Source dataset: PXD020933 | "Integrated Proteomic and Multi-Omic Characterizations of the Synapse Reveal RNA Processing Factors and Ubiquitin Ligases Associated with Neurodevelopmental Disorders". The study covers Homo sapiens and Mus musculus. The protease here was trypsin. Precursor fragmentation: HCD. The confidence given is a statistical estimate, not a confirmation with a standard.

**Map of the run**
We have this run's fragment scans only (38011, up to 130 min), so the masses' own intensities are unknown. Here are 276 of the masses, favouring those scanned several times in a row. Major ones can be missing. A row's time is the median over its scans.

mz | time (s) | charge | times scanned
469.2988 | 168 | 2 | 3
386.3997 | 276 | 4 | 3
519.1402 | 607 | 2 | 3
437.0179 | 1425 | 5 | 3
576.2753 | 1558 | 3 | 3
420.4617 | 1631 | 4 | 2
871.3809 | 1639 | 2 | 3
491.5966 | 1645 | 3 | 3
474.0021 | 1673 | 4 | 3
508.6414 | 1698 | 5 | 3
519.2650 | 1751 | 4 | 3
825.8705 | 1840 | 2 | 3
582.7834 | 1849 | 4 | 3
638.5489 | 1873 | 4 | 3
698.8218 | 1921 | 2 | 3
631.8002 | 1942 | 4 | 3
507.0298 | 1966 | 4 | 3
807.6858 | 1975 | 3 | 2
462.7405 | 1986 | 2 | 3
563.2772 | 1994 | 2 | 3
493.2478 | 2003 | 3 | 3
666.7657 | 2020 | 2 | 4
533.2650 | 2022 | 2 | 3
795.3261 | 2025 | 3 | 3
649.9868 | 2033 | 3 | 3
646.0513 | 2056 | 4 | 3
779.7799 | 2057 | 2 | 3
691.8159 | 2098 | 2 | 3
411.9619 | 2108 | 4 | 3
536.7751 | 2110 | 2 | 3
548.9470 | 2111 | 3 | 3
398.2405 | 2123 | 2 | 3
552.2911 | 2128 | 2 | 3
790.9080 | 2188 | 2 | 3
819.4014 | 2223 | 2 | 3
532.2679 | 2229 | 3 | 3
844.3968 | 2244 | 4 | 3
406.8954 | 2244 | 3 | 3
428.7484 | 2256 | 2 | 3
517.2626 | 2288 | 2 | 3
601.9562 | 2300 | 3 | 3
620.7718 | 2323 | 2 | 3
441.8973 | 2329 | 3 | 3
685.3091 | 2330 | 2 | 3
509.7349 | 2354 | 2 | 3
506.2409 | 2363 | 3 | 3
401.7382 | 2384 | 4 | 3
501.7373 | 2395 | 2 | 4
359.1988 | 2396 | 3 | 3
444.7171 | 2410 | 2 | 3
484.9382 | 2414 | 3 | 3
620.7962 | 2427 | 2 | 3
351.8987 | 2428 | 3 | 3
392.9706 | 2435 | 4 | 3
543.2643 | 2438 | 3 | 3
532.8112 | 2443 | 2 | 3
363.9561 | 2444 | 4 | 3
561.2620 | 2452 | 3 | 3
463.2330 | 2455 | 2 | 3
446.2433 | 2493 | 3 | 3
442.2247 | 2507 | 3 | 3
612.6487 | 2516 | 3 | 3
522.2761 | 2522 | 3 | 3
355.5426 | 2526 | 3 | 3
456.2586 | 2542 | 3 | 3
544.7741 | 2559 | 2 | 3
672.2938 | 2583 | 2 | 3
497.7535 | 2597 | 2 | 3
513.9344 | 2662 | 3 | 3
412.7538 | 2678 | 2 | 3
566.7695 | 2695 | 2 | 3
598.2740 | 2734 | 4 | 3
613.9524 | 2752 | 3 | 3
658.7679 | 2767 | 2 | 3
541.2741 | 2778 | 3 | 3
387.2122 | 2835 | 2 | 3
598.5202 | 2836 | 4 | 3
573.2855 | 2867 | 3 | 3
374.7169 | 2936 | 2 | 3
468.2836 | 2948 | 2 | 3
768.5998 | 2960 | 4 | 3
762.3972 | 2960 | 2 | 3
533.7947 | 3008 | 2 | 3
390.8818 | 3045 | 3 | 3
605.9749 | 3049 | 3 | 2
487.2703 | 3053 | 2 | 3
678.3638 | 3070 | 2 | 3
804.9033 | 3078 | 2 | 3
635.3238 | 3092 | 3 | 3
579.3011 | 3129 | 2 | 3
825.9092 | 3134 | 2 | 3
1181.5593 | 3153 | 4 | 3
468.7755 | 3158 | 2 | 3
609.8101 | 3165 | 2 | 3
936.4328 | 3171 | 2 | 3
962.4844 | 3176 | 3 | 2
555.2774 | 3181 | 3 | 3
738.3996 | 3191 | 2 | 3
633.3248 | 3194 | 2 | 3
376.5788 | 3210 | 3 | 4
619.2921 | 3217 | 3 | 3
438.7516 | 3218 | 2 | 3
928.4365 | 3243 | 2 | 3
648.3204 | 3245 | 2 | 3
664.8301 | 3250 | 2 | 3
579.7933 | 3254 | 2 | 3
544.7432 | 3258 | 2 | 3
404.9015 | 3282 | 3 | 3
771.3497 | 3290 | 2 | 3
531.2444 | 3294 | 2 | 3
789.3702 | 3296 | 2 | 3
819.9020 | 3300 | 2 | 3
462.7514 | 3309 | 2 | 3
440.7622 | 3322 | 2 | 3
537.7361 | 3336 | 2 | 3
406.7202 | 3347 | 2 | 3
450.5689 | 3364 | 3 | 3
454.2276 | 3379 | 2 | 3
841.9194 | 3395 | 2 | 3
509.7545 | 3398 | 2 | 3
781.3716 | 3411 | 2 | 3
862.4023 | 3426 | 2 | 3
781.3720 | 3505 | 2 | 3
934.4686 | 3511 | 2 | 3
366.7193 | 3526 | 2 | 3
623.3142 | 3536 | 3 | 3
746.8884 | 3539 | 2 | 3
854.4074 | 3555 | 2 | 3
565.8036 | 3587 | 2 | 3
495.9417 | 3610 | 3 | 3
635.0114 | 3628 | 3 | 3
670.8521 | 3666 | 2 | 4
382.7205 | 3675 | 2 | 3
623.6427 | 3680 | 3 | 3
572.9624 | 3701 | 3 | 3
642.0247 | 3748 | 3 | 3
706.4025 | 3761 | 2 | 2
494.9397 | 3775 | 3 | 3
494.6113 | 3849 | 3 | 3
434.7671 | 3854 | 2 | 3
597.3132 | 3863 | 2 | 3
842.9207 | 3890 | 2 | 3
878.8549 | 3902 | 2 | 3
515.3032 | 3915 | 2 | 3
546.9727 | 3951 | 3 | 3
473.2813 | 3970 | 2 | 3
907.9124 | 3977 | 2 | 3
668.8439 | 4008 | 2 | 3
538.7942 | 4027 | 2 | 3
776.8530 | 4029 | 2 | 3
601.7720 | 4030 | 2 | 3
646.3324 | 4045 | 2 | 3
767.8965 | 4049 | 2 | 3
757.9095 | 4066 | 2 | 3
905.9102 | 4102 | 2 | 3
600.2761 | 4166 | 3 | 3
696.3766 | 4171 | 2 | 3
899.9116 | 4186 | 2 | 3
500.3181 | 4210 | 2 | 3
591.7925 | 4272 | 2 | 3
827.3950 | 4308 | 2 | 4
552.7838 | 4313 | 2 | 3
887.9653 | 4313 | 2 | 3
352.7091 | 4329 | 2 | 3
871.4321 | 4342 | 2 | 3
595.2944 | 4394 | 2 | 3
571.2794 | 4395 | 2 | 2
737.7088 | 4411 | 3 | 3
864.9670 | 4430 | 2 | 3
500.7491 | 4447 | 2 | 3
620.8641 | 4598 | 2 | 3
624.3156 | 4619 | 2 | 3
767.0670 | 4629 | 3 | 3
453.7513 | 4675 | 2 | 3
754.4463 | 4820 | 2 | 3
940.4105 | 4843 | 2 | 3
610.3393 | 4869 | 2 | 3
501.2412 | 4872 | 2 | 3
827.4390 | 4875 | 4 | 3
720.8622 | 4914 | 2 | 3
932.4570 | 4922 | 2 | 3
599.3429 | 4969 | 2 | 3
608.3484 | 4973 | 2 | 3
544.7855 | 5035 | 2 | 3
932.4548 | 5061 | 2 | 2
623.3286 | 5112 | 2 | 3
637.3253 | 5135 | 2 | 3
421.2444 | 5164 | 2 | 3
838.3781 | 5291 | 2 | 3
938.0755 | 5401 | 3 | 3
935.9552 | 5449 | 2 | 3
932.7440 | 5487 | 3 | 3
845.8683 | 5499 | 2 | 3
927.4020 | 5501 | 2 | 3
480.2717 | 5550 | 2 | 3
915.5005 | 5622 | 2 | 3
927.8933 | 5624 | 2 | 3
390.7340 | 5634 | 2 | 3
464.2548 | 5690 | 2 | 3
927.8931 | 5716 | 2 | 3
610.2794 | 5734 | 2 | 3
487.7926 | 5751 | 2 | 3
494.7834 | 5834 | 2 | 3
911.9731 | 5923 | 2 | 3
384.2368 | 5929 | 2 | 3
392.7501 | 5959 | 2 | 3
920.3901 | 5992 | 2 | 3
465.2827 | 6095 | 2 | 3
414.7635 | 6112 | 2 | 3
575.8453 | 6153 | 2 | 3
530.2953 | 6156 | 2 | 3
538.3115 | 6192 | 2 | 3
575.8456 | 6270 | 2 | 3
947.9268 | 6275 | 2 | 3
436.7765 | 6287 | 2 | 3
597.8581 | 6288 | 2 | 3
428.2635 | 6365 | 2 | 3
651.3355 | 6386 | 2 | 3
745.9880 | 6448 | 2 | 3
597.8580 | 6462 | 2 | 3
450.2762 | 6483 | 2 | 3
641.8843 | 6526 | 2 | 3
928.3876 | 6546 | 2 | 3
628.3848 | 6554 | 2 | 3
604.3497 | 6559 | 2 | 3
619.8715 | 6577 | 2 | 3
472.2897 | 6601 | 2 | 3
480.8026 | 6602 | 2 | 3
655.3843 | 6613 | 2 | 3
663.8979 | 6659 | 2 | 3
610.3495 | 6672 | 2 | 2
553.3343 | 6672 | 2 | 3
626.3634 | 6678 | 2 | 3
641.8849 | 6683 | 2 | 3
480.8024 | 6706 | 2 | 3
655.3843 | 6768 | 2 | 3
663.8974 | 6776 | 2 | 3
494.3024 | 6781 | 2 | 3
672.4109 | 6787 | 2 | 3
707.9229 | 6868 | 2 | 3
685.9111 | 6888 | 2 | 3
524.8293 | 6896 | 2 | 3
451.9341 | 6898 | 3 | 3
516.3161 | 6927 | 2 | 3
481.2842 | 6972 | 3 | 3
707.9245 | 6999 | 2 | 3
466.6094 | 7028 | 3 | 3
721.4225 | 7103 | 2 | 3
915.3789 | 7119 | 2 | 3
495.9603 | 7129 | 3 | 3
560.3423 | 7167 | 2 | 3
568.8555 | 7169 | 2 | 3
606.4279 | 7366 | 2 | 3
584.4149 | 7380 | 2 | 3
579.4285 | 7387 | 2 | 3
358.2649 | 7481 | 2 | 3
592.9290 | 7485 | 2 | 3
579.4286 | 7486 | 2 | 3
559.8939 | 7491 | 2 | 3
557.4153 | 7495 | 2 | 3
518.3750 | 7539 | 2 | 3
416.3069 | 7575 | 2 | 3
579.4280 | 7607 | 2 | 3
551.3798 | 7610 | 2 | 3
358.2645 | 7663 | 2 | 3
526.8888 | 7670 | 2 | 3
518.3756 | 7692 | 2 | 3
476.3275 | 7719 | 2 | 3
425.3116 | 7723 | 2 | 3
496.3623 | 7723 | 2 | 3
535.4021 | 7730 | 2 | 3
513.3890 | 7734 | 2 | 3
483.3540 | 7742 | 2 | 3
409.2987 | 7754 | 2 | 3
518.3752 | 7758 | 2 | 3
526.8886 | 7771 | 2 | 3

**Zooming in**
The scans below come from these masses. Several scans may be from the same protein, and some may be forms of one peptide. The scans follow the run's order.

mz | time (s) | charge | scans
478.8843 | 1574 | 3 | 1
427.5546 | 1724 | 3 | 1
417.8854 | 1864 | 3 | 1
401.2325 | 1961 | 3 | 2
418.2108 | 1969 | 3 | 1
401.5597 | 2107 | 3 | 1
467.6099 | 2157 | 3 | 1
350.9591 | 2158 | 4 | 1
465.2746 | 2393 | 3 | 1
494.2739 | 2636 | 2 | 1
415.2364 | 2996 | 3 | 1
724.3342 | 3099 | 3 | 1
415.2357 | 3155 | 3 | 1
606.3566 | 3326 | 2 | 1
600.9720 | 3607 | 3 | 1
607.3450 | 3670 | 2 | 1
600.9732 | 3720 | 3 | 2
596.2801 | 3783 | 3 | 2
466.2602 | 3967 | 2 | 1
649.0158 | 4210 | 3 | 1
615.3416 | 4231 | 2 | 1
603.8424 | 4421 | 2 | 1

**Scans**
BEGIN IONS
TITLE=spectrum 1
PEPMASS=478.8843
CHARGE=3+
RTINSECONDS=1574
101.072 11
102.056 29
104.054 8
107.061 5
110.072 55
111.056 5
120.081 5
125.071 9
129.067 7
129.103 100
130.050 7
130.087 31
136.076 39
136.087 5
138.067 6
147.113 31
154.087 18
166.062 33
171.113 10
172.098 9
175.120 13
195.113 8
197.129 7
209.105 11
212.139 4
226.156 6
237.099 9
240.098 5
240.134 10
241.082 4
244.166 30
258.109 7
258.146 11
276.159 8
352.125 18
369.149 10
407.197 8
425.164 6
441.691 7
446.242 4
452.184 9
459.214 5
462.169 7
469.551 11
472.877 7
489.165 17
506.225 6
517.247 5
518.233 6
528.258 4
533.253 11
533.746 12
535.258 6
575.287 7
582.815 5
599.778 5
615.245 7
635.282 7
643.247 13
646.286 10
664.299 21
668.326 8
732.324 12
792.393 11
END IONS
Leading candidate: (fo)-HADQYKEQMEK (0.90)
Explained peaks: immonium Q at 101.072, immonium E at 102.056, immonium M at 104.054, immonium H at 110.072, y1-H2O at 129.103, y1-NH3 at 130.087, immonium Y at 136.076, a1 at 138.067, y1 at 147.113, b1 at 166.062, a2 at 209.105, b2 at 237.099, int(EQ-H2O) at 240.098, int(EQ) at 258.109, y2-H2O at 258.146, y2 at 276.159, b3 at 352.125, y3 at 407.197, b7-H2O++ at 441.691, b4-H2O at 462.169, precursor-H2O+++ at 472.877, y4-H2O at 517.247, y4-NH3 at 518.233, y8-H2O++ at 533.253, y8-NH3++ at 533.746, y4 at 535.258, y9++ at 599.778, b5 at 643.247, y5-H2O at 646.286, y5 at 664.299, y6 at 792.393

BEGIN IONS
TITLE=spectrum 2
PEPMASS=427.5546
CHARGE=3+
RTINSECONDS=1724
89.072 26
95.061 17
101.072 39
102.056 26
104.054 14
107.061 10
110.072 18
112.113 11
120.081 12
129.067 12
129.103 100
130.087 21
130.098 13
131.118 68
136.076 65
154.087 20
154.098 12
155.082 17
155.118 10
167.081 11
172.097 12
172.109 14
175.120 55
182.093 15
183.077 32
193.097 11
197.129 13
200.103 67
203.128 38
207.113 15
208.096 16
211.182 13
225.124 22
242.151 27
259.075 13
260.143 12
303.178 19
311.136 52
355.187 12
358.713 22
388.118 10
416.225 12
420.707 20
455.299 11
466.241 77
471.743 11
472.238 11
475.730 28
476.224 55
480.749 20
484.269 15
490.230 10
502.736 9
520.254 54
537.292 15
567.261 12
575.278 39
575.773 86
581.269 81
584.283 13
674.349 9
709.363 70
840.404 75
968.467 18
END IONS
Leading candidate: LQAQMKDYQR (0.99)
Explained peaks: immonium Q at 101.072, immonium M at 104.054, immonium Y at 136.076, int(QA-CO) at 172.109, y1 at 175.120, int(QA) at 200.103, b2-NH3 at 225.124, b2 at 242.151, int(MK) at 260.143, y2 at 303.178, y5++ at 355.187, y6++ at 420.707, y3 at 466.241, y7-H2O++ at 475.730, y7-NH3++ at 476.224, y8++ at 520.254, y9-H2O++ at 575.278, y9-NH3++ at 575.773, y4 at 581.269, y9++ at 584.283, y5 at 709.363, y6 at 840.404, y7 at 968.467

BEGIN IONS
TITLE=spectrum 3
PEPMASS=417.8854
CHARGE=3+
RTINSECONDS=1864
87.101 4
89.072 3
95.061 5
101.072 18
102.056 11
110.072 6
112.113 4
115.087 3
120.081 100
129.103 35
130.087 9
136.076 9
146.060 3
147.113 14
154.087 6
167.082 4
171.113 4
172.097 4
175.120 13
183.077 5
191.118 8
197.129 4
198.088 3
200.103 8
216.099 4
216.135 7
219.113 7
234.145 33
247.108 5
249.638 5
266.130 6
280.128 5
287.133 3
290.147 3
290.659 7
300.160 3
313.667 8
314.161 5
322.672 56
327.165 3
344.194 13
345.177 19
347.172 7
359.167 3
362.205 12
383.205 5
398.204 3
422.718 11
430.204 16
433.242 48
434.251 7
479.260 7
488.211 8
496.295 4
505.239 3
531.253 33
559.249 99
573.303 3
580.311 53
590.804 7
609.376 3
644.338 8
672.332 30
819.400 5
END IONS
Leading candidate: ASRDEIFAQSK (0.99)
Explained peaks: immonium Q at 101.072, immonium E at 102.056, immonium F at 120.081, y1-H2O at 129.103, y1-NH3 at 130.087, y1 at 147.113, int(FA-CO) at 191.118, int(QS-H2O) at 198.088, int(AQ) at 200.103, int(QS) at 216.099, y2-H2O at 216.135, int(FA) at 219.113, y2 at 234.145, b5++ at 280.128, int(AQS) at 287.133, y5++ at 290.659, y3-H2O at 344.194, y3-NH3 at 345.177, int(FAQ) at 347.172, int(SRD) at 359.167, y3 at 362.205, b4 at 430.204, y4 at 433.242, int(SRDE) at 488.211, a5 at 531.253, b5 at 559.249, y5 at 580.311, y10++ at 590.804, a6 at 644.338, b6 at 672.332, b7 at 819.400

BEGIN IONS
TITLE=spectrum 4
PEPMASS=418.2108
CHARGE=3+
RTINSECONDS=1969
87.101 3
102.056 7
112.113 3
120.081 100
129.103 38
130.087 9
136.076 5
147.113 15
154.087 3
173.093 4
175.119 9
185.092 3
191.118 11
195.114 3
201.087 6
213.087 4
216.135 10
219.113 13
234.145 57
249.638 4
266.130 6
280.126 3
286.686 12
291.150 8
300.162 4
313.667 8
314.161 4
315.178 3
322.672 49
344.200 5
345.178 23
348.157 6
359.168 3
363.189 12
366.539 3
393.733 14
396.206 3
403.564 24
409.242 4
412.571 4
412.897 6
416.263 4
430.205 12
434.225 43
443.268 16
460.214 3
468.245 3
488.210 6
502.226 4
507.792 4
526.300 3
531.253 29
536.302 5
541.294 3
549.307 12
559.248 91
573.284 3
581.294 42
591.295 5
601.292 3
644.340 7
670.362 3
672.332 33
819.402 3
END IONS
Compared with scan 3, the neutral mass is about 0.98 Da heavier. The peaks in common include scan 3's b4, b5, b5++, b6, b7, y1 and y2. Shifted by that mass, divided by the ion's charge: scan 3's y3 to 363.189, y4 to 434.225, y5 to 581.294, y5++ to 291.150, y10++ to 591.295.
Leading candidate: ASRDEIFAQ(deam)SK (0.99)
Explained peaks: immonium E at 102.056, immonium F at 120.081, y1-H2O at 129.103, y1-NH3 at 130.087, y1 at 147.113, y3-H2O++ at 173.093, int(FA-CO) at 191.118, int(AQ(deam)) at 201.087, y2-H2O at 216.135, int(FA) at 219.113, y2 at 234.145, b5++ at 280.126, y5++ at 291.150, b3 at 315.178, y3-H2O at 345.178, int(FAQ(deam)) at 348.157, int(SRD) at 359.168, y3 at 363.189, b4 at 430.205, y4 at 434.225, int(SRDE) at 488.210, a5 at 531.253, b5 at 559.248, y5 at 581.294, y10++ at 591.295, a6 at 644.340, b6 at 672.332, b7 at 819.402

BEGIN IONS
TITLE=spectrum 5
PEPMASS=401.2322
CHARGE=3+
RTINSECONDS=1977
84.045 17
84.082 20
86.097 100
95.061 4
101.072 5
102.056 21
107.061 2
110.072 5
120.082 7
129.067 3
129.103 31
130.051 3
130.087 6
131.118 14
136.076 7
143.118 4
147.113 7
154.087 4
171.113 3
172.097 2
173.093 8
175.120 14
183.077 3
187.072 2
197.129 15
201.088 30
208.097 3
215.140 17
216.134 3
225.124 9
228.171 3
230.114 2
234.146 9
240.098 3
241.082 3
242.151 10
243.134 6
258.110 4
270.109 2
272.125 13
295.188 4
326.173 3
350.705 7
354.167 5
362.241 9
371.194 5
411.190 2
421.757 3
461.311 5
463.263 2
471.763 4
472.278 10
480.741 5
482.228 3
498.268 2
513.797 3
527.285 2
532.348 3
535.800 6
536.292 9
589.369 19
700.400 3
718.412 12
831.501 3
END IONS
Leading candidate: LQELEGAVKSK (0.99)
Explained peaks: immonium E-H2O at 84.045, immonium K-NH3 at 84.082, immonium L/I at 86.097, immonium Q at 101.072, immonium E at 102.056, int(GA) at 129.067, y1-H2O at 129.103, y1-NH3 at 130.087, int(AV-CO) at 143.118, y1 at 147.113, int(AV) at 171.113, int(EG) at 187.072, int(EL-CO) at 215.140, y2-H2O at 216.134, b2-NH3 at 225.124, int(VK) at 228.171, int(QE-CO) at 230.114, y2 at 234.146, int(QE-H2O) at 240.098, b2 at 242.151, int(EL) at 243.134, int(QE) at 258.110, y6++ at 295.188, y7-H2O++ at 350.705, b3-NH3 at 354.167, y3 at 362.241, b3 at 371.194, y4 at 461.311, y5 at 532.348, y10-H2O++ at 535.800, y10-NH3++ at 536.292, y6 at 589.369, y7-H2O at 700.400, y7 at 718.412, y8 at 831.501

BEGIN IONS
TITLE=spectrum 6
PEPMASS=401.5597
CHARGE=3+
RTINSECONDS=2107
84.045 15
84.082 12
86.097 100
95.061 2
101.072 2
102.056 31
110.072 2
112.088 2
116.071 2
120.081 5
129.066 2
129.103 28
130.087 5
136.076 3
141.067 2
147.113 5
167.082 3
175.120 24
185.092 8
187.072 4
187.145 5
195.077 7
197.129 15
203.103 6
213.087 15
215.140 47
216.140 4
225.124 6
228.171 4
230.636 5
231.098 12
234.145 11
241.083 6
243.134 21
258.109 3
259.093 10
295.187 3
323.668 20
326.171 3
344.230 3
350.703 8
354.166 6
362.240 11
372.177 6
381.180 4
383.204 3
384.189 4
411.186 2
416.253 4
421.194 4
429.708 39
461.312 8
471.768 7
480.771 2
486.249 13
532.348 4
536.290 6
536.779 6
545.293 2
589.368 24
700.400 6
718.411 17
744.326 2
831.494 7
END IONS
Against scan 5, the neutral mass is about 0.98 Da heavier. Shared peaks include scan 5's y2, y3, y4, y5, y6, y6++, y7 and y8. Moved by the same mass: scan 5's b2 to 243.134, b3 to 372.177.
Leading candidate: LQ(deam)ELEGAVKSK (0.99)
Explained peaks: immonium E-H2O at 84.045, immonium K-NH3 at 84.082, immonium L/I at 86.097, int(GA-CO) at 101.072, immonium E at 102.056, int(GA) at 129.066, y1-H2O at 129.103, y1-NH3 at 130.087, y1 at 147.113, int(EG) at 187.072, a2 at 215.140, b2-H2O at 225.124, int(VK) at 228.171, int(Q(deam)E-CO) at 231.098, y2 at 234.145, int(Q(deam)E-H2O) at 241.083, b2 at 243.134, int(EGA) at 258.109, int(Q(deam)E) at 259.093, y6++ at 295.187, y3-H2O at 344.230, y7-H2O++ at 350.703, b3-H2O at 354.166, y3 at 362.240, b3 at 372.177, y8++ at 416.253, y4 at 461.312, y9-H2O++ at 471.768, y9++ at 480.771, y5 at 532.348, y10-H2O++ at 536.290, y10-NH3++ at 536.779, y10++ at 545.293, y6 at 589.368, y7-H2O at 700.400, y7 at 718.411, y8 at 831.494

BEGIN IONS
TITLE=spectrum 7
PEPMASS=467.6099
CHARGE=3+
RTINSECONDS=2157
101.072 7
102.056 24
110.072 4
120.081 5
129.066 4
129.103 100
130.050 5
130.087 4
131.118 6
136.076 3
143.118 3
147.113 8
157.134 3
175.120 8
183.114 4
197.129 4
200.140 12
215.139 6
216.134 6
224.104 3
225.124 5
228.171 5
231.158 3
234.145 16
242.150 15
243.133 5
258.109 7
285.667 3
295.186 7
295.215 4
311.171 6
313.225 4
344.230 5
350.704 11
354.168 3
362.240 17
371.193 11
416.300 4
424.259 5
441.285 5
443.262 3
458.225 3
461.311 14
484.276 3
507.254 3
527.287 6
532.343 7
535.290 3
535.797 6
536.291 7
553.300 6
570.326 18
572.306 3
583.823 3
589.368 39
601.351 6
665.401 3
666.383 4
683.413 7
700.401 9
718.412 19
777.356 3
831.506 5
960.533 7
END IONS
Compared with scan 5, this peptide measures about 199.13 Da heavier. Recurring here: that scan's y2, y3, y4, y5, y6, y6++, y7 and y8. Shifted by that mass: that scan's b2 to 441.285 (b4 here), b3 to 570.326 (b5 here).
Leading candidate: AKLQELEGAVKSK (0.99)
Explained peaks: immonium Q at 101.072, immonium E at 102.056, int(GA) at 129.066, y1-H2O at 129.103, y1-NH3 at 130.087, y1 at 147.113, b2-NH3 at 183.114, b2 at 200.140, int(EL-CO) at 215.139, y2-H2O at 216.134, int(EL-H2O) at 225.124, int(VK) at 228.171, y4++ at 231.158, y2 at 234.145, int(LQ) at 242.150, int(EL) at 243.133, int(QE) at 258.109, b5++ at 285.667, y6++ at 295.186, b3-H2O at 295.215, b3 at 313.225, y3-H2O at 344.230, y7-H2O++ at 350.704, y3 at 362.240, int(LQE) at 371.193, b4-NH3 at 424.259, b4 at 441.285, y4 at 461.311, int(LQEL) at 484.276, y5 at 532.343, y10-H2O++ at 535.797, y10-NH3++ at 536.291, b5-NH3 at 553.300, b5 at 570.326, y6 at 589.368, y11++ at 601.351, y12++ at 665.401, b6-NH3 at 666.383, b6 at 683.413, y7-H2O at 700.401, y7 at 718.412, y8 at 831.506, y9 at 960.533

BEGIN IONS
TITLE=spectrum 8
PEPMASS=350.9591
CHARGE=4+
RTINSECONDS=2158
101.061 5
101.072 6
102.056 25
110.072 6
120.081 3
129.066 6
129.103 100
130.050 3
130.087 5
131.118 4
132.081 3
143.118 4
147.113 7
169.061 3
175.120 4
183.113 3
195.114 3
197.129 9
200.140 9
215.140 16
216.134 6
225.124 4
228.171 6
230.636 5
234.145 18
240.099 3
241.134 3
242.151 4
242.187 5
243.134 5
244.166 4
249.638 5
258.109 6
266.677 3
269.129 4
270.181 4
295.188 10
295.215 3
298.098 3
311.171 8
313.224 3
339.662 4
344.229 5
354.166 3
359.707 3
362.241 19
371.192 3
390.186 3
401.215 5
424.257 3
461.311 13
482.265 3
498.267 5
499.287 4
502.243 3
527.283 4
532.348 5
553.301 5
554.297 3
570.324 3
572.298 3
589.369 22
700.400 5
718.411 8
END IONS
The same neutral mass as scan 7, in a different charge state and at about the same time. The peaks in common include scan 7's y1, y2, y3, y4, y5, y6, y6++ and y7.
Leading candidate: AKLQELEGAVKSK (0.99)
Explained peaks: immonium Q at 101.072, immonium E at 102.056, y1-H2O at 129.103, y1-NH3 at 130.087, y1 at 147.113, b2-NH3 at 183.113, y6+++ at 197.129, b2 at 200.140, y2-H2O at 216.134, y2 at 234.145, int(EGA-H2O) at 240.099, int(EGA) at 258.109, y5++ at 266.677, y6++ at 295.188, b3-H2O at 295.215, b3 at 313.224, y3-H2O at 344.229, y7++ at 359.707, y3 at 362.241, int(LQE) at 371.192, b4-NH3 at 424.257, y4 at 461.311, int(KLQE) at 499.287, y5 at 532.348, b5-NH3 at 553.301, b5 at 570.324, y6 at 589.369, y7-H2O at 700.400, y7 at 718.411

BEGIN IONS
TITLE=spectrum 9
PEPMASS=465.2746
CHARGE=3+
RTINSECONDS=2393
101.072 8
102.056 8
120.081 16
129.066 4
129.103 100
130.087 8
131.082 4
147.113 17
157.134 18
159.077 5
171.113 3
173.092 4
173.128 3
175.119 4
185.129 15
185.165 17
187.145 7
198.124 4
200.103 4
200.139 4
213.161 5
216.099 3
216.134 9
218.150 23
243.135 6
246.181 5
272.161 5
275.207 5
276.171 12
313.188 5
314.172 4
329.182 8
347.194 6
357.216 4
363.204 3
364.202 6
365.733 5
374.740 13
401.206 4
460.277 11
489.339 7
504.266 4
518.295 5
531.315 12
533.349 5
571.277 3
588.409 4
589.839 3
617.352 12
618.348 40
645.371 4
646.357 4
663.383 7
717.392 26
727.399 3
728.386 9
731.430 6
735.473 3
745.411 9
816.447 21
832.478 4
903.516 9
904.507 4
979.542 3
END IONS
Leading candidate: SKFKATISALEAK (0.99)
Explained peaks: immonium E at 102.056, immonium F at 120.081, y1-H2O at 129.103, y1-NH3 at 130.087, y1 at 147.113, b2-H2O at 198.124, y2-H2O at 200.139, b2 at 216.134, y2 at 218.150, int(ISA) at 272.161, int(ALE) at 314.172, y3-H2O at 329.182, y3 at 347.194, y7-H2O++ at 357.216, b3 at 363.204, int(SALE) at 401.206, y4 at 460.277, y5 at 531.315, y11++ at 589.839, y6 at 618.348, b6-H2O at 645.371, b6-NH3 at 646.357, b6 at 663.383, y7 at 731.430, y8 at 832.478, y9 at 903.516

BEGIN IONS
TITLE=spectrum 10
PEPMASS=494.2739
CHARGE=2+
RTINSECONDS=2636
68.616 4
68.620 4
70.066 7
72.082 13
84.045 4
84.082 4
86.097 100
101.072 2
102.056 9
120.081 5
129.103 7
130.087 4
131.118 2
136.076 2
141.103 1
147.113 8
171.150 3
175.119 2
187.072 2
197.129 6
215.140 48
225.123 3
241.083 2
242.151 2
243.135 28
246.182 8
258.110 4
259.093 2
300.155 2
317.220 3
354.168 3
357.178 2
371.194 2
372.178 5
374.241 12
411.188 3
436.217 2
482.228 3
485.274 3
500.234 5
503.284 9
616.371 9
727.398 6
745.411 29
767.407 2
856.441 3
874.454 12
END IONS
Compared with scan 6, this peptide measures about 215.12 Da lighter. The peaks in common include scan 6's b2, b3 and y1. Moved by the same mass: scan 6's y4 to 246.182 (y2 here), y5 to 317.220 (y3 here), y6 to 374.241 (y4 here), y7 to 503.284 (y5 here), y8 to 616.371 (y6 here).
Leading candidate: LQ(deam)ELEGAVK (0.99)
Explained peaks: immonium V at 72.082, immonium E-H2O at 84.045, immonium K-NH3 at 84.082, immonium L/I at 86.097, immonium E at 102.056, y1-H2O at 129.103, y1-NH3 at 130.087, y1 at 147.113, int(EG) at 187.072, a2 at 215.140, b2-H2O at 225.123, int(Q(deam)E-H2O) at 241.083, b2 at 243.135, y2 at 246.182, int(EGA) at 258.110, int(Q(deam)E) at 259.093, int(LEG) at 300.155, y3 at 317.220, b3-H2O at 354.168, int(EGAV) at 357.178, int(LEGA) at 371.194, b3 at 372.178, y4 at 374.241, y5 at 503.284, y6 at 616.371, y7-H2O at 727.398, y7 at 745.411, y8-H2O at 856.441, y8 at 874.454

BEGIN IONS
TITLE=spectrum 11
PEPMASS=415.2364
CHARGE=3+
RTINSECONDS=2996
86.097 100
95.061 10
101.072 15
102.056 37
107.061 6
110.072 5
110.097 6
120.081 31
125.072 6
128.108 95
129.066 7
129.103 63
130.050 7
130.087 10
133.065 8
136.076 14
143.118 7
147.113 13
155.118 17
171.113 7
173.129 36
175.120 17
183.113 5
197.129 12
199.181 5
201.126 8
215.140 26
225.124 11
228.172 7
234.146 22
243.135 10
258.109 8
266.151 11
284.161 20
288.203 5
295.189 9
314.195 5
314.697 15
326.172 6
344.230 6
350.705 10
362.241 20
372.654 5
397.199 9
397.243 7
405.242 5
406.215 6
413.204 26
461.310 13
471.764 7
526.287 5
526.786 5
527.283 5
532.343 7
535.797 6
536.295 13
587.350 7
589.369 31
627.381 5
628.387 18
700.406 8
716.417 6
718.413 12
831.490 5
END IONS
Against scan 5, the neutral mass is about 42.01 Da heavier. Recurring here: that scan's y2, y3, y4, y5, y6, y6++, y7 and y8. Shifted by that mass: that scan's b2 to 284.161, b3 to 413.204.
Leading candidate: (ac)-LQELEGAVKSK (0.90)
Explained peaks: immonium L/I at 86.097, immonium Q at 101.072, immonium E at 102.056, a1 at 128.108, int(GA) at 129.066, y1-H2O at 129.103, y1-NH3 at 130.087, int(AV-CO) at 143.118, y1 at 147.113, int(AV) at 171.113, int(EL-CO) at 215.140, int(EL-H2O) at 225.124, int(VK) at 228.172, y2 at 234.146, int(EL) at 243.135, int(QE) at 258.109, b2-H2O at 266.151, b2 at 284.161, y6++ at 295.189, y3-H2O at 344.230, y7-H2O++ at 350.705, y3 at 362.241, b3 at 413.204, y4 at 461.310, y9-H2O++ at 471.764, b4 at 526.287, y5 at 532.343, y10-H2O++ at 535.797, y6 at 589.369, y7-H2O at 700.406, y7 at 718.413, y8 at 831.490

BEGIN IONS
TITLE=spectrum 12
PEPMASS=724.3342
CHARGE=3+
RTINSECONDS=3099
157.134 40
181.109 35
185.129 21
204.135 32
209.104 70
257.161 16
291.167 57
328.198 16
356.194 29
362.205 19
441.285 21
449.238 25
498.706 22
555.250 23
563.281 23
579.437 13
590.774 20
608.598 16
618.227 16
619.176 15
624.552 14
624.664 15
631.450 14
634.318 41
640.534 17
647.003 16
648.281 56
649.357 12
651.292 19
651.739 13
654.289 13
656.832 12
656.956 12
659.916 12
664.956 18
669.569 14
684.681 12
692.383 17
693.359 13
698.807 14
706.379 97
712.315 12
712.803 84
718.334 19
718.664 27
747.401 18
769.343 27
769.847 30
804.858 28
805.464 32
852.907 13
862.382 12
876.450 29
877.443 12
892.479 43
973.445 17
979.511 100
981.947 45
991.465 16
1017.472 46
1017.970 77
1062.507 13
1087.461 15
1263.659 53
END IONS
Leading candidate: HAEQ(deam)ERDELADEIANSASGK (0.95)
Explained peaks: int(LA-CO) at 157.134, a2 at 181.109, int(LA) at 185.129, y2 at 204.135, b2 at 209.104, y3 at 291.167, y4 at 362.205, y5 at 449.238, b8++ at 498.706, b9++ at 555.250, y6 at 563.281, b10++ at 590.774, y7 at 634.318, b11++ at 648.281, b12++ at 712.803, precursor-H2O+++ at 718.334, precursor-NH3+++ at 718.664, y8 at 747.401, b13++ at 769.343, b13++ 13C at 769.847, b14++ at 804.858, y16++ at 852.907, y9 at 876.450, y18++ at 981.947, y10 at 991.465, y19++ at 1017.472, y19++ 13C at 1017.970, y11 at 1062.507

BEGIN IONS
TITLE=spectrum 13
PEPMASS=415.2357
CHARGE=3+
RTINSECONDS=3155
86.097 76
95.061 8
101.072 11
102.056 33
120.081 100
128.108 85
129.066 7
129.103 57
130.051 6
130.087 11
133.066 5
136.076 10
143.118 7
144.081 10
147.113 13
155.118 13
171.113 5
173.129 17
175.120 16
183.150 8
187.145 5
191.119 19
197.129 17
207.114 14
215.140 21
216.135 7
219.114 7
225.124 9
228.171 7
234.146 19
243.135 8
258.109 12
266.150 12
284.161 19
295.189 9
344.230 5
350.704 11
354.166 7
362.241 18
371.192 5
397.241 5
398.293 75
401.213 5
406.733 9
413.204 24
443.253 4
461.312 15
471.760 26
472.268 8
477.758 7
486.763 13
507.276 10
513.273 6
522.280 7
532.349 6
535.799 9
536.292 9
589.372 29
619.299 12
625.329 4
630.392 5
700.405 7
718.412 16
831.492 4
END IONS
The same precursor as scan 11, but 3 min later. Recurring here: scan 11's y2, y3, y4, y5, y6, y6++, y7 and y8.
Leading candidate: (ac)-LQELEGAVKSK (0.85)
Explained peaks: immonium L/I at 86.097, immonium Q at 101.072, immonium E at 102.056, a1 at 128.108, int(GA) at 129.066, y1-H2O at 129.103, y1-NH3 at 130.087, int(AV-CO) at 143.118, y1 at 147.113, int(AV) at 171.113, int(EL-CO) at 215.140, y2-H2O at 216.135, int(EL-H2O) at 225.124, int(VK) at 228.171, y2 at 234.146, int(EL) at 243.135, int(QE) at 258.109, b2-H2O at 266.150, b2 at 284.161, y6++ at 295.189, y3-H2O at 344.230, y7-H2O++ at 350.704, y3 at 362.241, int(QEL) at 371.192, b3 at 413.204, y4 at 461.312, y5 at 532.349, y10-H2O++ at 535.799, y10-NH3++ at 536.292, y6 at 589.372, y7-H2O at 700.405, y7 at 718.412, y8 at 831.492

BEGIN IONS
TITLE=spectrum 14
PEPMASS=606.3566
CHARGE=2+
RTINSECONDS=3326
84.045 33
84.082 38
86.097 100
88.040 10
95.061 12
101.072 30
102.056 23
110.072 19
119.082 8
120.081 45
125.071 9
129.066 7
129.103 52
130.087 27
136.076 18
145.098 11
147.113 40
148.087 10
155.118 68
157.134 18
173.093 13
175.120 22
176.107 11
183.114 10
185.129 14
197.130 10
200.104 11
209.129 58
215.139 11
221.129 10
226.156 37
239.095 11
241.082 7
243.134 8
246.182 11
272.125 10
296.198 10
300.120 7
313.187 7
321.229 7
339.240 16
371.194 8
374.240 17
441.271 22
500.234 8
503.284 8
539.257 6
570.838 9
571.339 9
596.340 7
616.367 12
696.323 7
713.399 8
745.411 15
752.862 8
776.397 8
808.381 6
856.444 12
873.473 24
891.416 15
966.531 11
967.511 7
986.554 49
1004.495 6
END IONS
Compared with scan 10, this peptide measures about 224.17 Da heavier. Recurring here: scan 10's y1, y2, y4, y5, y6 and y7. Shifted by that mass: scan 10's b3 to 596.340 (b5 here).
Leading candidate: (+26)-AKLQELEGAVK (0.80)
Explained peaks: immonium E-H2O at 84.045, immonium K-NH3 at 84.082, immonium L/I at 86.097, immonium Q at 101.072, immonium E at 102.056, y1-H2O at 129.103, y1-NH3 at 130.087, y1 at 147.113, b2-NH3 at 209.129, b2 at 226.156, y2 at 246.182, b3-H2O at 321.229, b3 at 339.240, int(LQE) at 371.194, y4 at 374.240, int(QELE) at 500.234, y5 at 503.284, b5 at 596.340, y6 at 616.367, y7 at 745.411, y8-NH3 at 856.444, y8 at 873.473, b9 at 966.531, y9 at 986.554

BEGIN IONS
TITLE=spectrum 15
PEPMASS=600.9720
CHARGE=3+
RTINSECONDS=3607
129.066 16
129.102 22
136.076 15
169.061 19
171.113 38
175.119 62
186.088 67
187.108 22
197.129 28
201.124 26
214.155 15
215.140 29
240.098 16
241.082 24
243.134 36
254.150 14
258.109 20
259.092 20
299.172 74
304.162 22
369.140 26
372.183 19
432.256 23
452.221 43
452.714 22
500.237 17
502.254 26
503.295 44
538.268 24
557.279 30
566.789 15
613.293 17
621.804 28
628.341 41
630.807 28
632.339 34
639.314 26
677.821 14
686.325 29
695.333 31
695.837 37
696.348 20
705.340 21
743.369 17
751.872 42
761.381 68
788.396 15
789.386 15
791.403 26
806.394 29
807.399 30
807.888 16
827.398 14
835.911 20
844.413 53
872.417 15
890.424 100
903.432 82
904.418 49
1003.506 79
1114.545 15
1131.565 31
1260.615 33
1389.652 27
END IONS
Leading candidate: IGQLEEQLEQ(deam)EAKER (0.99)
Explained peaks: b2 at 171.113, y1 at 175.119, int(GQ) at 186.088, int(LE-CO) at 215.140, int(EQ-H2O) at 240.098, int(EE-H2O) at 241.082, int(LE) at 243.134, int(EQ) at 258.109, int(EE) at 259.092, b3 at 299.172, y2 at 304.162, y3 at 432.256, int(QLEE) at 500.237, y8++ at 502.254, y4 at 503.295, y9-H2O++ at 557.279, y10-H2O++ at 621.804, y10++ at 630.807, y5 at 632.339, y11-H2O++ at 686.325, y11++ at 695.333, y11++ 13C at 695.837, y6-H2O at 743.369, y12++ at 751.872, y6 at 761.381, y14++ at 844.413, y7-H2O at 872.417, y7 at 890.424, y8 at 1003.506, y9-NH3 at 1114.545, y9 at 1131.565, y10 at 1260.615, y11 at 1389.652

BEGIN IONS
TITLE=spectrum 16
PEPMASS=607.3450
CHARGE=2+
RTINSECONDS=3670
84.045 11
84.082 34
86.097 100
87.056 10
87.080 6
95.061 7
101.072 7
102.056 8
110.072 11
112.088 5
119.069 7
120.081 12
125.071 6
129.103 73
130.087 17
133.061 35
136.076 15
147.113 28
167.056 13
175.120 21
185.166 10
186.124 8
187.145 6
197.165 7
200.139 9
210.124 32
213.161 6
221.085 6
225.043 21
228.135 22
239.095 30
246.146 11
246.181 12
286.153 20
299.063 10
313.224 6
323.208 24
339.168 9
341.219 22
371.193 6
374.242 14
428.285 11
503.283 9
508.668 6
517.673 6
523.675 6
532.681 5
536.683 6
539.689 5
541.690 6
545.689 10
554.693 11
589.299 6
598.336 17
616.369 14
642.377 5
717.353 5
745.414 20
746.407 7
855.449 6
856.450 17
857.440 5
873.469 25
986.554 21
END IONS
Against scan 10, the neutral mass is about 226.14 Da heavier. Shared peaks include scan 10's y1, y2, y4, y5, y6 and y7.
Leading candidate: (fo)-AKLQELEGAVK (0.80); or AK(fo)LQELEGAVK (0.10)
Explained peaks for the leading candidate: immonium E-H2O at 84.045, immonium K-NH3 at 84.082, immonium L/I at 86.097, immonium Q at 101.072, immonium E at 102.056, y1-H2O at 129.103, y1-NH3 at 130.087, y1 at 147.113, a2 at 200.139, b2-H2O at 210.124, b2 at 228.135, y2 at 246.181, a3 at 313.224, b3-H2O at 323.208, b3 at 341.219, int(LQE) at 371.193, y4 at 374.242, y5 at 503.283, precursor-H2O++ at 598.336, y6 at 616.369, y7 at 745.414, y8-NH3 at 856.450, y8 at 873.469, y9 at 986.554

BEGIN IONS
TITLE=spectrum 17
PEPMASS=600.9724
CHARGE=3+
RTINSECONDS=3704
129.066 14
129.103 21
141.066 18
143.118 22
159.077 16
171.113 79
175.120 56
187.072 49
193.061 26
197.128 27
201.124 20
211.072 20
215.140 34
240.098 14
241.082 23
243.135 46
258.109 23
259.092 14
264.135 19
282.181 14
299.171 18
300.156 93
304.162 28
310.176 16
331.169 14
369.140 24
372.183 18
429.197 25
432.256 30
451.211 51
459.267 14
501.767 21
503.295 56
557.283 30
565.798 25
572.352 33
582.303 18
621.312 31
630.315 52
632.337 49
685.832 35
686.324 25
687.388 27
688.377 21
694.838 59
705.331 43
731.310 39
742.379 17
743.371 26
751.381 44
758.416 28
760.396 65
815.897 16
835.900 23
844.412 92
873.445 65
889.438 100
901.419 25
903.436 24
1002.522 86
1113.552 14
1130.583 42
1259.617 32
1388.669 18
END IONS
The same precursor as scan 15, but 2 min later. A modification may sit on another residue here, which would move the fragments between the two sites. The peaks in common include scan 15's b2, y1, y2, y3, y4, y5 and y14++.
Leading candidate: IGQ(deam)LEEQLEQEAKER (0.99)
Explained peaks: a2 at 143.118, int(GQ(deam)-CO) at 159.077, b2 at 171.113, y1 at 175.120, int(GQ(deam)) at 187.072, int(Q(deam)L-CO) at 215.140, int(EQ-H2O) at 240.098, int(EE-H2O) at 241.082, int(Q(deam)L) at 243.135, int(EQ) at 258.109, int(EE) at 259.092, b3 at 300.156, y2 at 304.162, int(GQ(deam)LE) at 429.197, y3 at 432.256, y8++ at 501.767, y4 at 503.295, y9-NH3++ at 557.283, y9++ at 565.798, y10-H2O++ at 621.312, y10++ at 630.315, y5 at 632.337, y11-H2O++ at 685.832, y11-NH3++ at 686.324, y11++ at 694.838, y6-H2O at 742.379, y6-NH3 at 743.371, y12++ at 751.381, y6 at 760.396, y13++ at 815.897, y14-NH3++ at 835.900, y14++ at 844.412, y7 at 889.438, y8 at 1002.522, y9-NH3 at 1113.552, y9 at 1130.583, y10 at 1259.617, y11 at 1388.669

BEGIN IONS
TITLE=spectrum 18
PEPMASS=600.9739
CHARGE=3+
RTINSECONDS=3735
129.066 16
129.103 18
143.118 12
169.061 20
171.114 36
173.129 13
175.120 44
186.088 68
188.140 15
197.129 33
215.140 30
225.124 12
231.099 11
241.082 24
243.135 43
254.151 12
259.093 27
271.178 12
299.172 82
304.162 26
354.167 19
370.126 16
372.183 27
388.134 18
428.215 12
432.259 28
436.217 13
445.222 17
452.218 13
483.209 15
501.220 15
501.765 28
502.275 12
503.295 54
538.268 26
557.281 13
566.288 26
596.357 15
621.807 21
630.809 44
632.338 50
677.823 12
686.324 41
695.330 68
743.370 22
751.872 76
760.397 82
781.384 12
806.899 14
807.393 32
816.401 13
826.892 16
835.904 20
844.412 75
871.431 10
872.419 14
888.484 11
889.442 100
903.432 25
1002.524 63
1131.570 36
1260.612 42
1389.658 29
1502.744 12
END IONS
Same precursor as scan 17. A modification may sit on another residue here, which would move the fragments between the two sites. Recurring here: scan 17's y3, y4, y5, y6, y7, y8, y8++ and y14++.
Leading candidate: IGQLEEQ(deam)LEQEAKER (0.99)
Explained peaks: a2 at 143.118, b2 at 171.114, y1 at 175.120, int(GQ) at 186.088, int(LE-CO) at 215.140, int(LE-H2O) at 225.124, int(EE-CO) at 231.099, int(EE-H2O) at 241.082, int(LE) at 243.135, int(EE) at 259.093, a3 at 271.178, b3 at 299.172, y2 at 304.162, int(EEQ(deam)-H2O) at 370.126, int(EEQ(deam)) at 388.134, int(GQLE) at 428.215, y3 at 432.259, y7-H2O++ at 436.217, y7++ at 445.222, int(LEEQ(deam)) at 501.220, y8++ at 501.765, y4 at 503.295, y9-H2O++ at 557.281, y9++ at 566.288, y10-H2O++ at 621.807, y10++ at 630.809, y5 at 632.338, y11-H2O++ at 686.324, y11++ at 695.330, y6-NH3 at 743.370, y12++ at 751.872, y6 at 760.397, y13-H2O++ at 806.899, y13-NH3++ at 807.393, y14-NH3++ at 835.904, y14++ at 844.412, y7-H2O at 871.431, y7-NH3 at 872.419, y7 at 889.442, y8 at 1002.524, y9 at 1131.570, y10 at 1260.612, y11 at 1389.658, y12 at 1502.744

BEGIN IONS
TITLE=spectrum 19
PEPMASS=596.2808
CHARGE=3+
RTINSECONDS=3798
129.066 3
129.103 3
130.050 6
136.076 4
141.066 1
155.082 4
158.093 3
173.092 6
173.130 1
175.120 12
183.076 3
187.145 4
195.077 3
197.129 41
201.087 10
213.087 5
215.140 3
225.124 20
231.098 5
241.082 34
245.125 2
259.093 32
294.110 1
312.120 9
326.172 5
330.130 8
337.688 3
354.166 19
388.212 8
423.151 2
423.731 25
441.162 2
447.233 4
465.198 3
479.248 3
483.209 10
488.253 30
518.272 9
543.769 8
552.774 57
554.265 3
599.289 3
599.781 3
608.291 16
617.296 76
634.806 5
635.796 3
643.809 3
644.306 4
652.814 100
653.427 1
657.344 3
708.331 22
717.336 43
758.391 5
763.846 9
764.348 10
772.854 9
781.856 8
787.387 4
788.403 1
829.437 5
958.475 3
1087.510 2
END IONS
Leading candidate: (pyro)-QLEEAEEEATRANASR (0.99)
Explained peaks: int(AT-H2O) at 155.082, y1-NH3 at 158.093, int(AT) at 173.092, y1 at 175.120, int(EA-H2O) at 183.076, a2 at 197.129, int(EA) at 201.087, b2 at 225.124, int(EE-CO) at 231.098, int(EE-H2O) at 241.082, y2-NH3 at 245.125, int(EE) at 259.093, int(EEA-H2O) at 312.120, a3 at 326.172, int(EEA) at 330.130, y6++ at 337.688, b3 at 354.166, y7++ at 388.212, y8++ at 423.731, y4 at 447.233, b4-H2O at 465.198, y9-H2O++ at 479.248, b4 at 483.209, y9++ at 488.253, y5 at 518.272, y10-H2O++ at 543.769, y10++ at 552.774, y11-H2O++ at 608.291, y11++ at 617.296, y12-H2O++ at 643.809, y12-NH3++ at 644.306, y12++ at 652.814, y6-NH3 at 657.344, y13-H2O++ at 708.331, y13++ at 717.336, y7-NH3 at 758.391, y14-H2O++ at 772.854, y14++ at 781.856, y8-NH3 at 829.437, y9-NH3 at 958.475, y10-NH3 at 1087.510

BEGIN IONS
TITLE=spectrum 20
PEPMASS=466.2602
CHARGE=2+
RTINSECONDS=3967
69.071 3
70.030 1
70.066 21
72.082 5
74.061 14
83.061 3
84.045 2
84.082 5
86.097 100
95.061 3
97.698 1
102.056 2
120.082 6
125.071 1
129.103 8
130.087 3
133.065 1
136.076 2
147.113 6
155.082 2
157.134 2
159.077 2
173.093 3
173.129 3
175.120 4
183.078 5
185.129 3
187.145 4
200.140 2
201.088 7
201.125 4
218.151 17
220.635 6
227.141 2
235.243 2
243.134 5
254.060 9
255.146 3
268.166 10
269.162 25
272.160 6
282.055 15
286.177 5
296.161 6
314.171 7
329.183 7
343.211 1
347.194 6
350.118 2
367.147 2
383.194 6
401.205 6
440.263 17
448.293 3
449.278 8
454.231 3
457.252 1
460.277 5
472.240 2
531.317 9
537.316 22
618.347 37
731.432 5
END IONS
Compared with scan 9, this peptide measures about 462.30 Da lighter. Recurring here: scan 9's y1, y2, y3, y4, y5, y6 and y7. Shifted by that mass: scan 9's b6 to 201.088 (b2 here).
Leading candidate: (fo)-ATISALEAK (0.90)
Explained peaks: immonium T at 74.061, immonium E-H2O at 84.045, immonium K-NH3 at 84.082, immonium L/I at 86.097, immonium E at 102.056, y1-H2O at 129.103, y1-NH3 at 130.087, y1 at 147.113, int(AL-CO) at 157.134, int(SA) at 159.077, a2 at 173.093, b2-H2O at 183.078, int(AL) at 185.129, y2-H2O at 200.140, b2 at 201.088, y2-NH3 at 201.125, y2 at 218.151, int(LE) at 243.134, int(ISA) at 272.160, a3 at 286.177, b3-H2O at 296.161, b3 at 314.171, y3-H2O at 329.183, y3 at 347.194, b4-H2O at 383.194, b4 at 401.205, b5-H2O at 454.231, precursor-H2O++ at 457.252, y4 at 460.277, b5 at 472.240, y5 at 531.317, y6 at 618.347, y7 at 731.432

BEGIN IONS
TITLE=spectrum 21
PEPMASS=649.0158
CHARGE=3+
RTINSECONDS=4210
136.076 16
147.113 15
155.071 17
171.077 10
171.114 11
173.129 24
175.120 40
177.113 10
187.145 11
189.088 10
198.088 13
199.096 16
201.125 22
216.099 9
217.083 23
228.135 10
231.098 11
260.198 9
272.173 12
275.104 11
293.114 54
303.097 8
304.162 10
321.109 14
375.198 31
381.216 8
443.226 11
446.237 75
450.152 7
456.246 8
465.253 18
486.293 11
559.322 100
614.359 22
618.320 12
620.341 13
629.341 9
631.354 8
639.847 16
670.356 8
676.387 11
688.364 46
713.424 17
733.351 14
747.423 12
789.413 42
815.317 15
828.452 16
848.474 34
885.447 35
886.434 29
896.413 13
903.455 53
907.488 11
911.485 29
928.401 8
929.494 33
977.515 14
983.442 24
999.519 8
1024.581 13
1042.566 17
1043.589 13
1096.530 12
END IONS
Leading candidate: (ac)-KTTLQVDTLNTELAAER (0.85)
Explained peaks: b1 at 171.114, y1 at 175.120, int(DT-CO) at 189.088, int(NT-H2O) at 198.088, int(NT) at 216.099, int(DT) at 217.083, int(QV) at 228.135, int(TE) at 231.098, y2 at 304.162, y3 at 375.198, y8-H2O++ at 443.226, y4 at 446.237, b8-H2O++ at 456.246, b8++ at 465.253, b4 at 486.293, y5 at 559.322, b5 at 614.359, b11-H2O++ at 620.341, b11++ at 629.341, y6-H2O at 670.356, y6 at 688.364, b6 at 713.424, y7 at 789.413, b7 at 828.452, y8-H2O at 885.447, y8-NH3 at 886.434, y8 at 903.455, b8-H2O at 911.485, b8 at 929.494, y9-NH3 at 999.519, b9-H2O at 1024.581

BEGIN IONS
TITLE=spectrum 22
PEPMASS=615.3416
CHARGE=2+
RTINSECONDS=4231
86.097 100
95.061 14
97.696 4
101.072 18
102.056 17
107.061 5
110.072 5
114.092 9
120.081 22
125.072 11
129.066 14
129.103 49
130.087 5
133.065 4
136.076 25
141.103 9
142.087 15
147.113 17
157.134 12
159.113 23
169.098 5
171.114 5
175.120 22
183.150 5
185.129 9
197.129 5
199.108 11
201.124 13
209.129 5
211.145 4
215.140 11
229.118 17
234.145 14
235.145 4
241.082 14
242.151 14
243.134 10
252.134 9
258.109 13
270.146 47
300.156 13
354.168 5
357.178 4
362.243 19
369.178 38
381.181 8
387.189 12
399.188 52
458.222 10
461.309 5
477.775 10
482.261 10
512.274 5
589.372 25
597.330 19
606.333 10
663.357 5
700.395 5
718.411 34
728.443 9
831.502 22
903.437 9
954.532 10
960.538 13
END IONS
Against scan 5, this peptide measures about 27.99 Da heavier. The peaks in common include that scan's y1, y2, y3, y4, y6, y7 and y8. Shifted by that mass: scan 5's b2 to 270.146, b3 to 399.188.
Leading candidate: (fo)-LQELEGAVKSK (0.90)
Explained peaks: immonium L/I at 86.097, immonium Q at 101.072, immonium E at 102.056, a1 at 114.092, int(GA) at 129.066, y1-H2O at 129.103, y1-NH3 at 130.087, b1 at 142.087, y1 at 147.113, int(AV) at 171.114, int(EL-CO) at 215.140, y2 at 234.145, a2 at 242.151, int(EL) at 243.134, b2-H2O at 252.134, int(QE) at 258.109, b2 at 270.146, int(LEG) at 300.156, int(EGAV) at 357.178, y3 at 362.243, b3-H2O at 381.181, b3 at 399.188, y4 at 461.309, b4 at 512.274, y6 at 589.372, precursor-H2O++ at 606.333, y7-H2O at 700.395, y7 at 718.411, y8 at 831.502, y9 at 960.538

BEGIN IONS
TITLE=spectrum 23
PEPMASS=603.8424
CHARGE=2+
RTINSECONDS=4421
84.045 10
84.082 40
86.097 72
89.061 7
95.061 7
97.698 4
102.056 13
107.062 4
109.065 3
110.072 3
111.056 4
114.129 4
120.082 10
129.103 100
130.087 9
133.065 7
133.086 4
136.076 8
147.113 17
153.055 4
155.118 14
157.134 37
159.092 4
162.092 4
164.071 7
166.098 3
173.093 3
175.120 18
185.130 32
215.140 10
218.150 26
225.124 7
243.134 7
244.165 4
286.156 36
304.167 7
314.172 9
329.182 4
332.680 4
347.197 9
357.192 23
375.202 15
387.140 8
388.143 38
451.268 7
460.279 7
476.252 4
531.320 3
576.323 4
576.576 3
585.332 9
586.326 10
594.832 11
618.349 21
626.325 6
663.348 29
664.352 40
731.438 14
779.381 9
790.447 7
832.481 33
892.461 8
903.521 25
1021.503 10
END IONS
Compared with scan 20, the neutral mass is about 275.16 Da heavier. Recurring here: that scan's y1, y2, y3, y4, y5, y6 and y7. Shifted by that mass: that scan's b2 to 476.252 (b4 here).
Leading candidate: (fo)-FKATISALEAK (0.80); or FK(fo)ATISALEAK (0.05)
Explained peaks for the leading candidate: immonium E-H2O at 84.045, immonium K-NH3 at 84.082, immonium L/I at 86.097, immonium E at 102.056, immonium F at 120.082, y1-H2O at 129.103, y1-NH3 at 130.087, y1 at 147.113, y2 at 218.150, b2-H2O at 286.156, b2 at 304.167, int(ALE) at 314.172, y3-H2O at 329.182, y3 at 347.197, b3-H2O at 357.192, b3 at 375.202, y4 at 460.279, b4 at 476.252, y5 at 531.320, precursor-H2O++ at 594.832, y6 at 618.349, y7 at 731.438, y8 at 832.481, y9 at 903.521

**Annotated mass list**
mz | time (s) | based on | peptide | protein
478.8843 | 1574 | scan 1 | (fo)-HADQYKEQMEK | Myh10
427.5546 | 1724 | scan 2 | LQAQMKDYQR | Myh10
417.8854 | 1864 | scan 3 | ASRDEIFAQSK | Myh10
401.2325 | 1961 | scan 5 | LQELEGAVKSK | Myh10
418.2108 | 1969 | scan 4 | ASRDEIFAQ(deam)SK | Myh10
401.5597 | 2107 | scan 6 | LQ(deam)ELEGAVKSK | Myh10
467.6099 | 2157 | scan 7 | AKLQELEGAVKSK | Myh10
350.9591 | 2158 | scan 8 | AKLQELEGAVKSK | Myh10
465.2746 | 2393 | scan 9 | SKFKATISALEAK | Myh10
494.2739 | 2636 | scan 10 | LQ(deam)ELEGAVK | Myh10
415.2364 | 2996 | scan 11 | (ac)-LQELEGAVKSK | Myh10
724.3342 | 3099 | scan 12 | HAEQ(deam)ERDELADEIANSASGK | Myh10
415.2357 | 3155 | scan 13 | (ac)-LQELEGAVKSK | Myh10
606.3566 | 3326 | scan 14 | (+26)-AKLQELEGAVK (uncertain) | Myh10, if the peptide is right
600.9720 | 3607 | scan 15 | IGQLEEQLEQ(deam)EAKER | Myh10
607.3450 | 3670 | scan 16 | (fo)-AKLQELEGAVK (site uncertain) | Myh10
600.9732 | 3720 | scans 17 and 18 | IGQLEEQ(deam)LEQEAKER | Myh10
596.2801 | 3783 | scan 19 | (pyro)-QLEEAEEEATRANASR | Myh10
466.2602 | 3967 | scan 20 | (fo)-ATISALEAK | Myh10
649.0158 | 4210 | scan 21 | (ac)-KTTLQVDTLNTELAAER | Myh10
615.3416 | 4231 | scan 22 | (fo)-LQELEGAVKSK | Myh10
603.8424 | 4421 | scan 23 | (fo)-FKATISALEAK (site uncertain) | Myh10

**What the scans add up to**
- Scans 1, 2, 3, 4, 5, 6, 7, 8, 9, 10, 11, 12, 13, 15, 16, 17, 18, 19, 20, 21, 22 and 23: 14 peptides of Myosin-10 (Myh10, Q61879). These scans cover residues 1650-1659, 1666-1676, 1705-1724, 1761-1777, 1799-1837, 1864-1874 and 1885-1900 of its 1976 residues. Scan 14 may belong here too.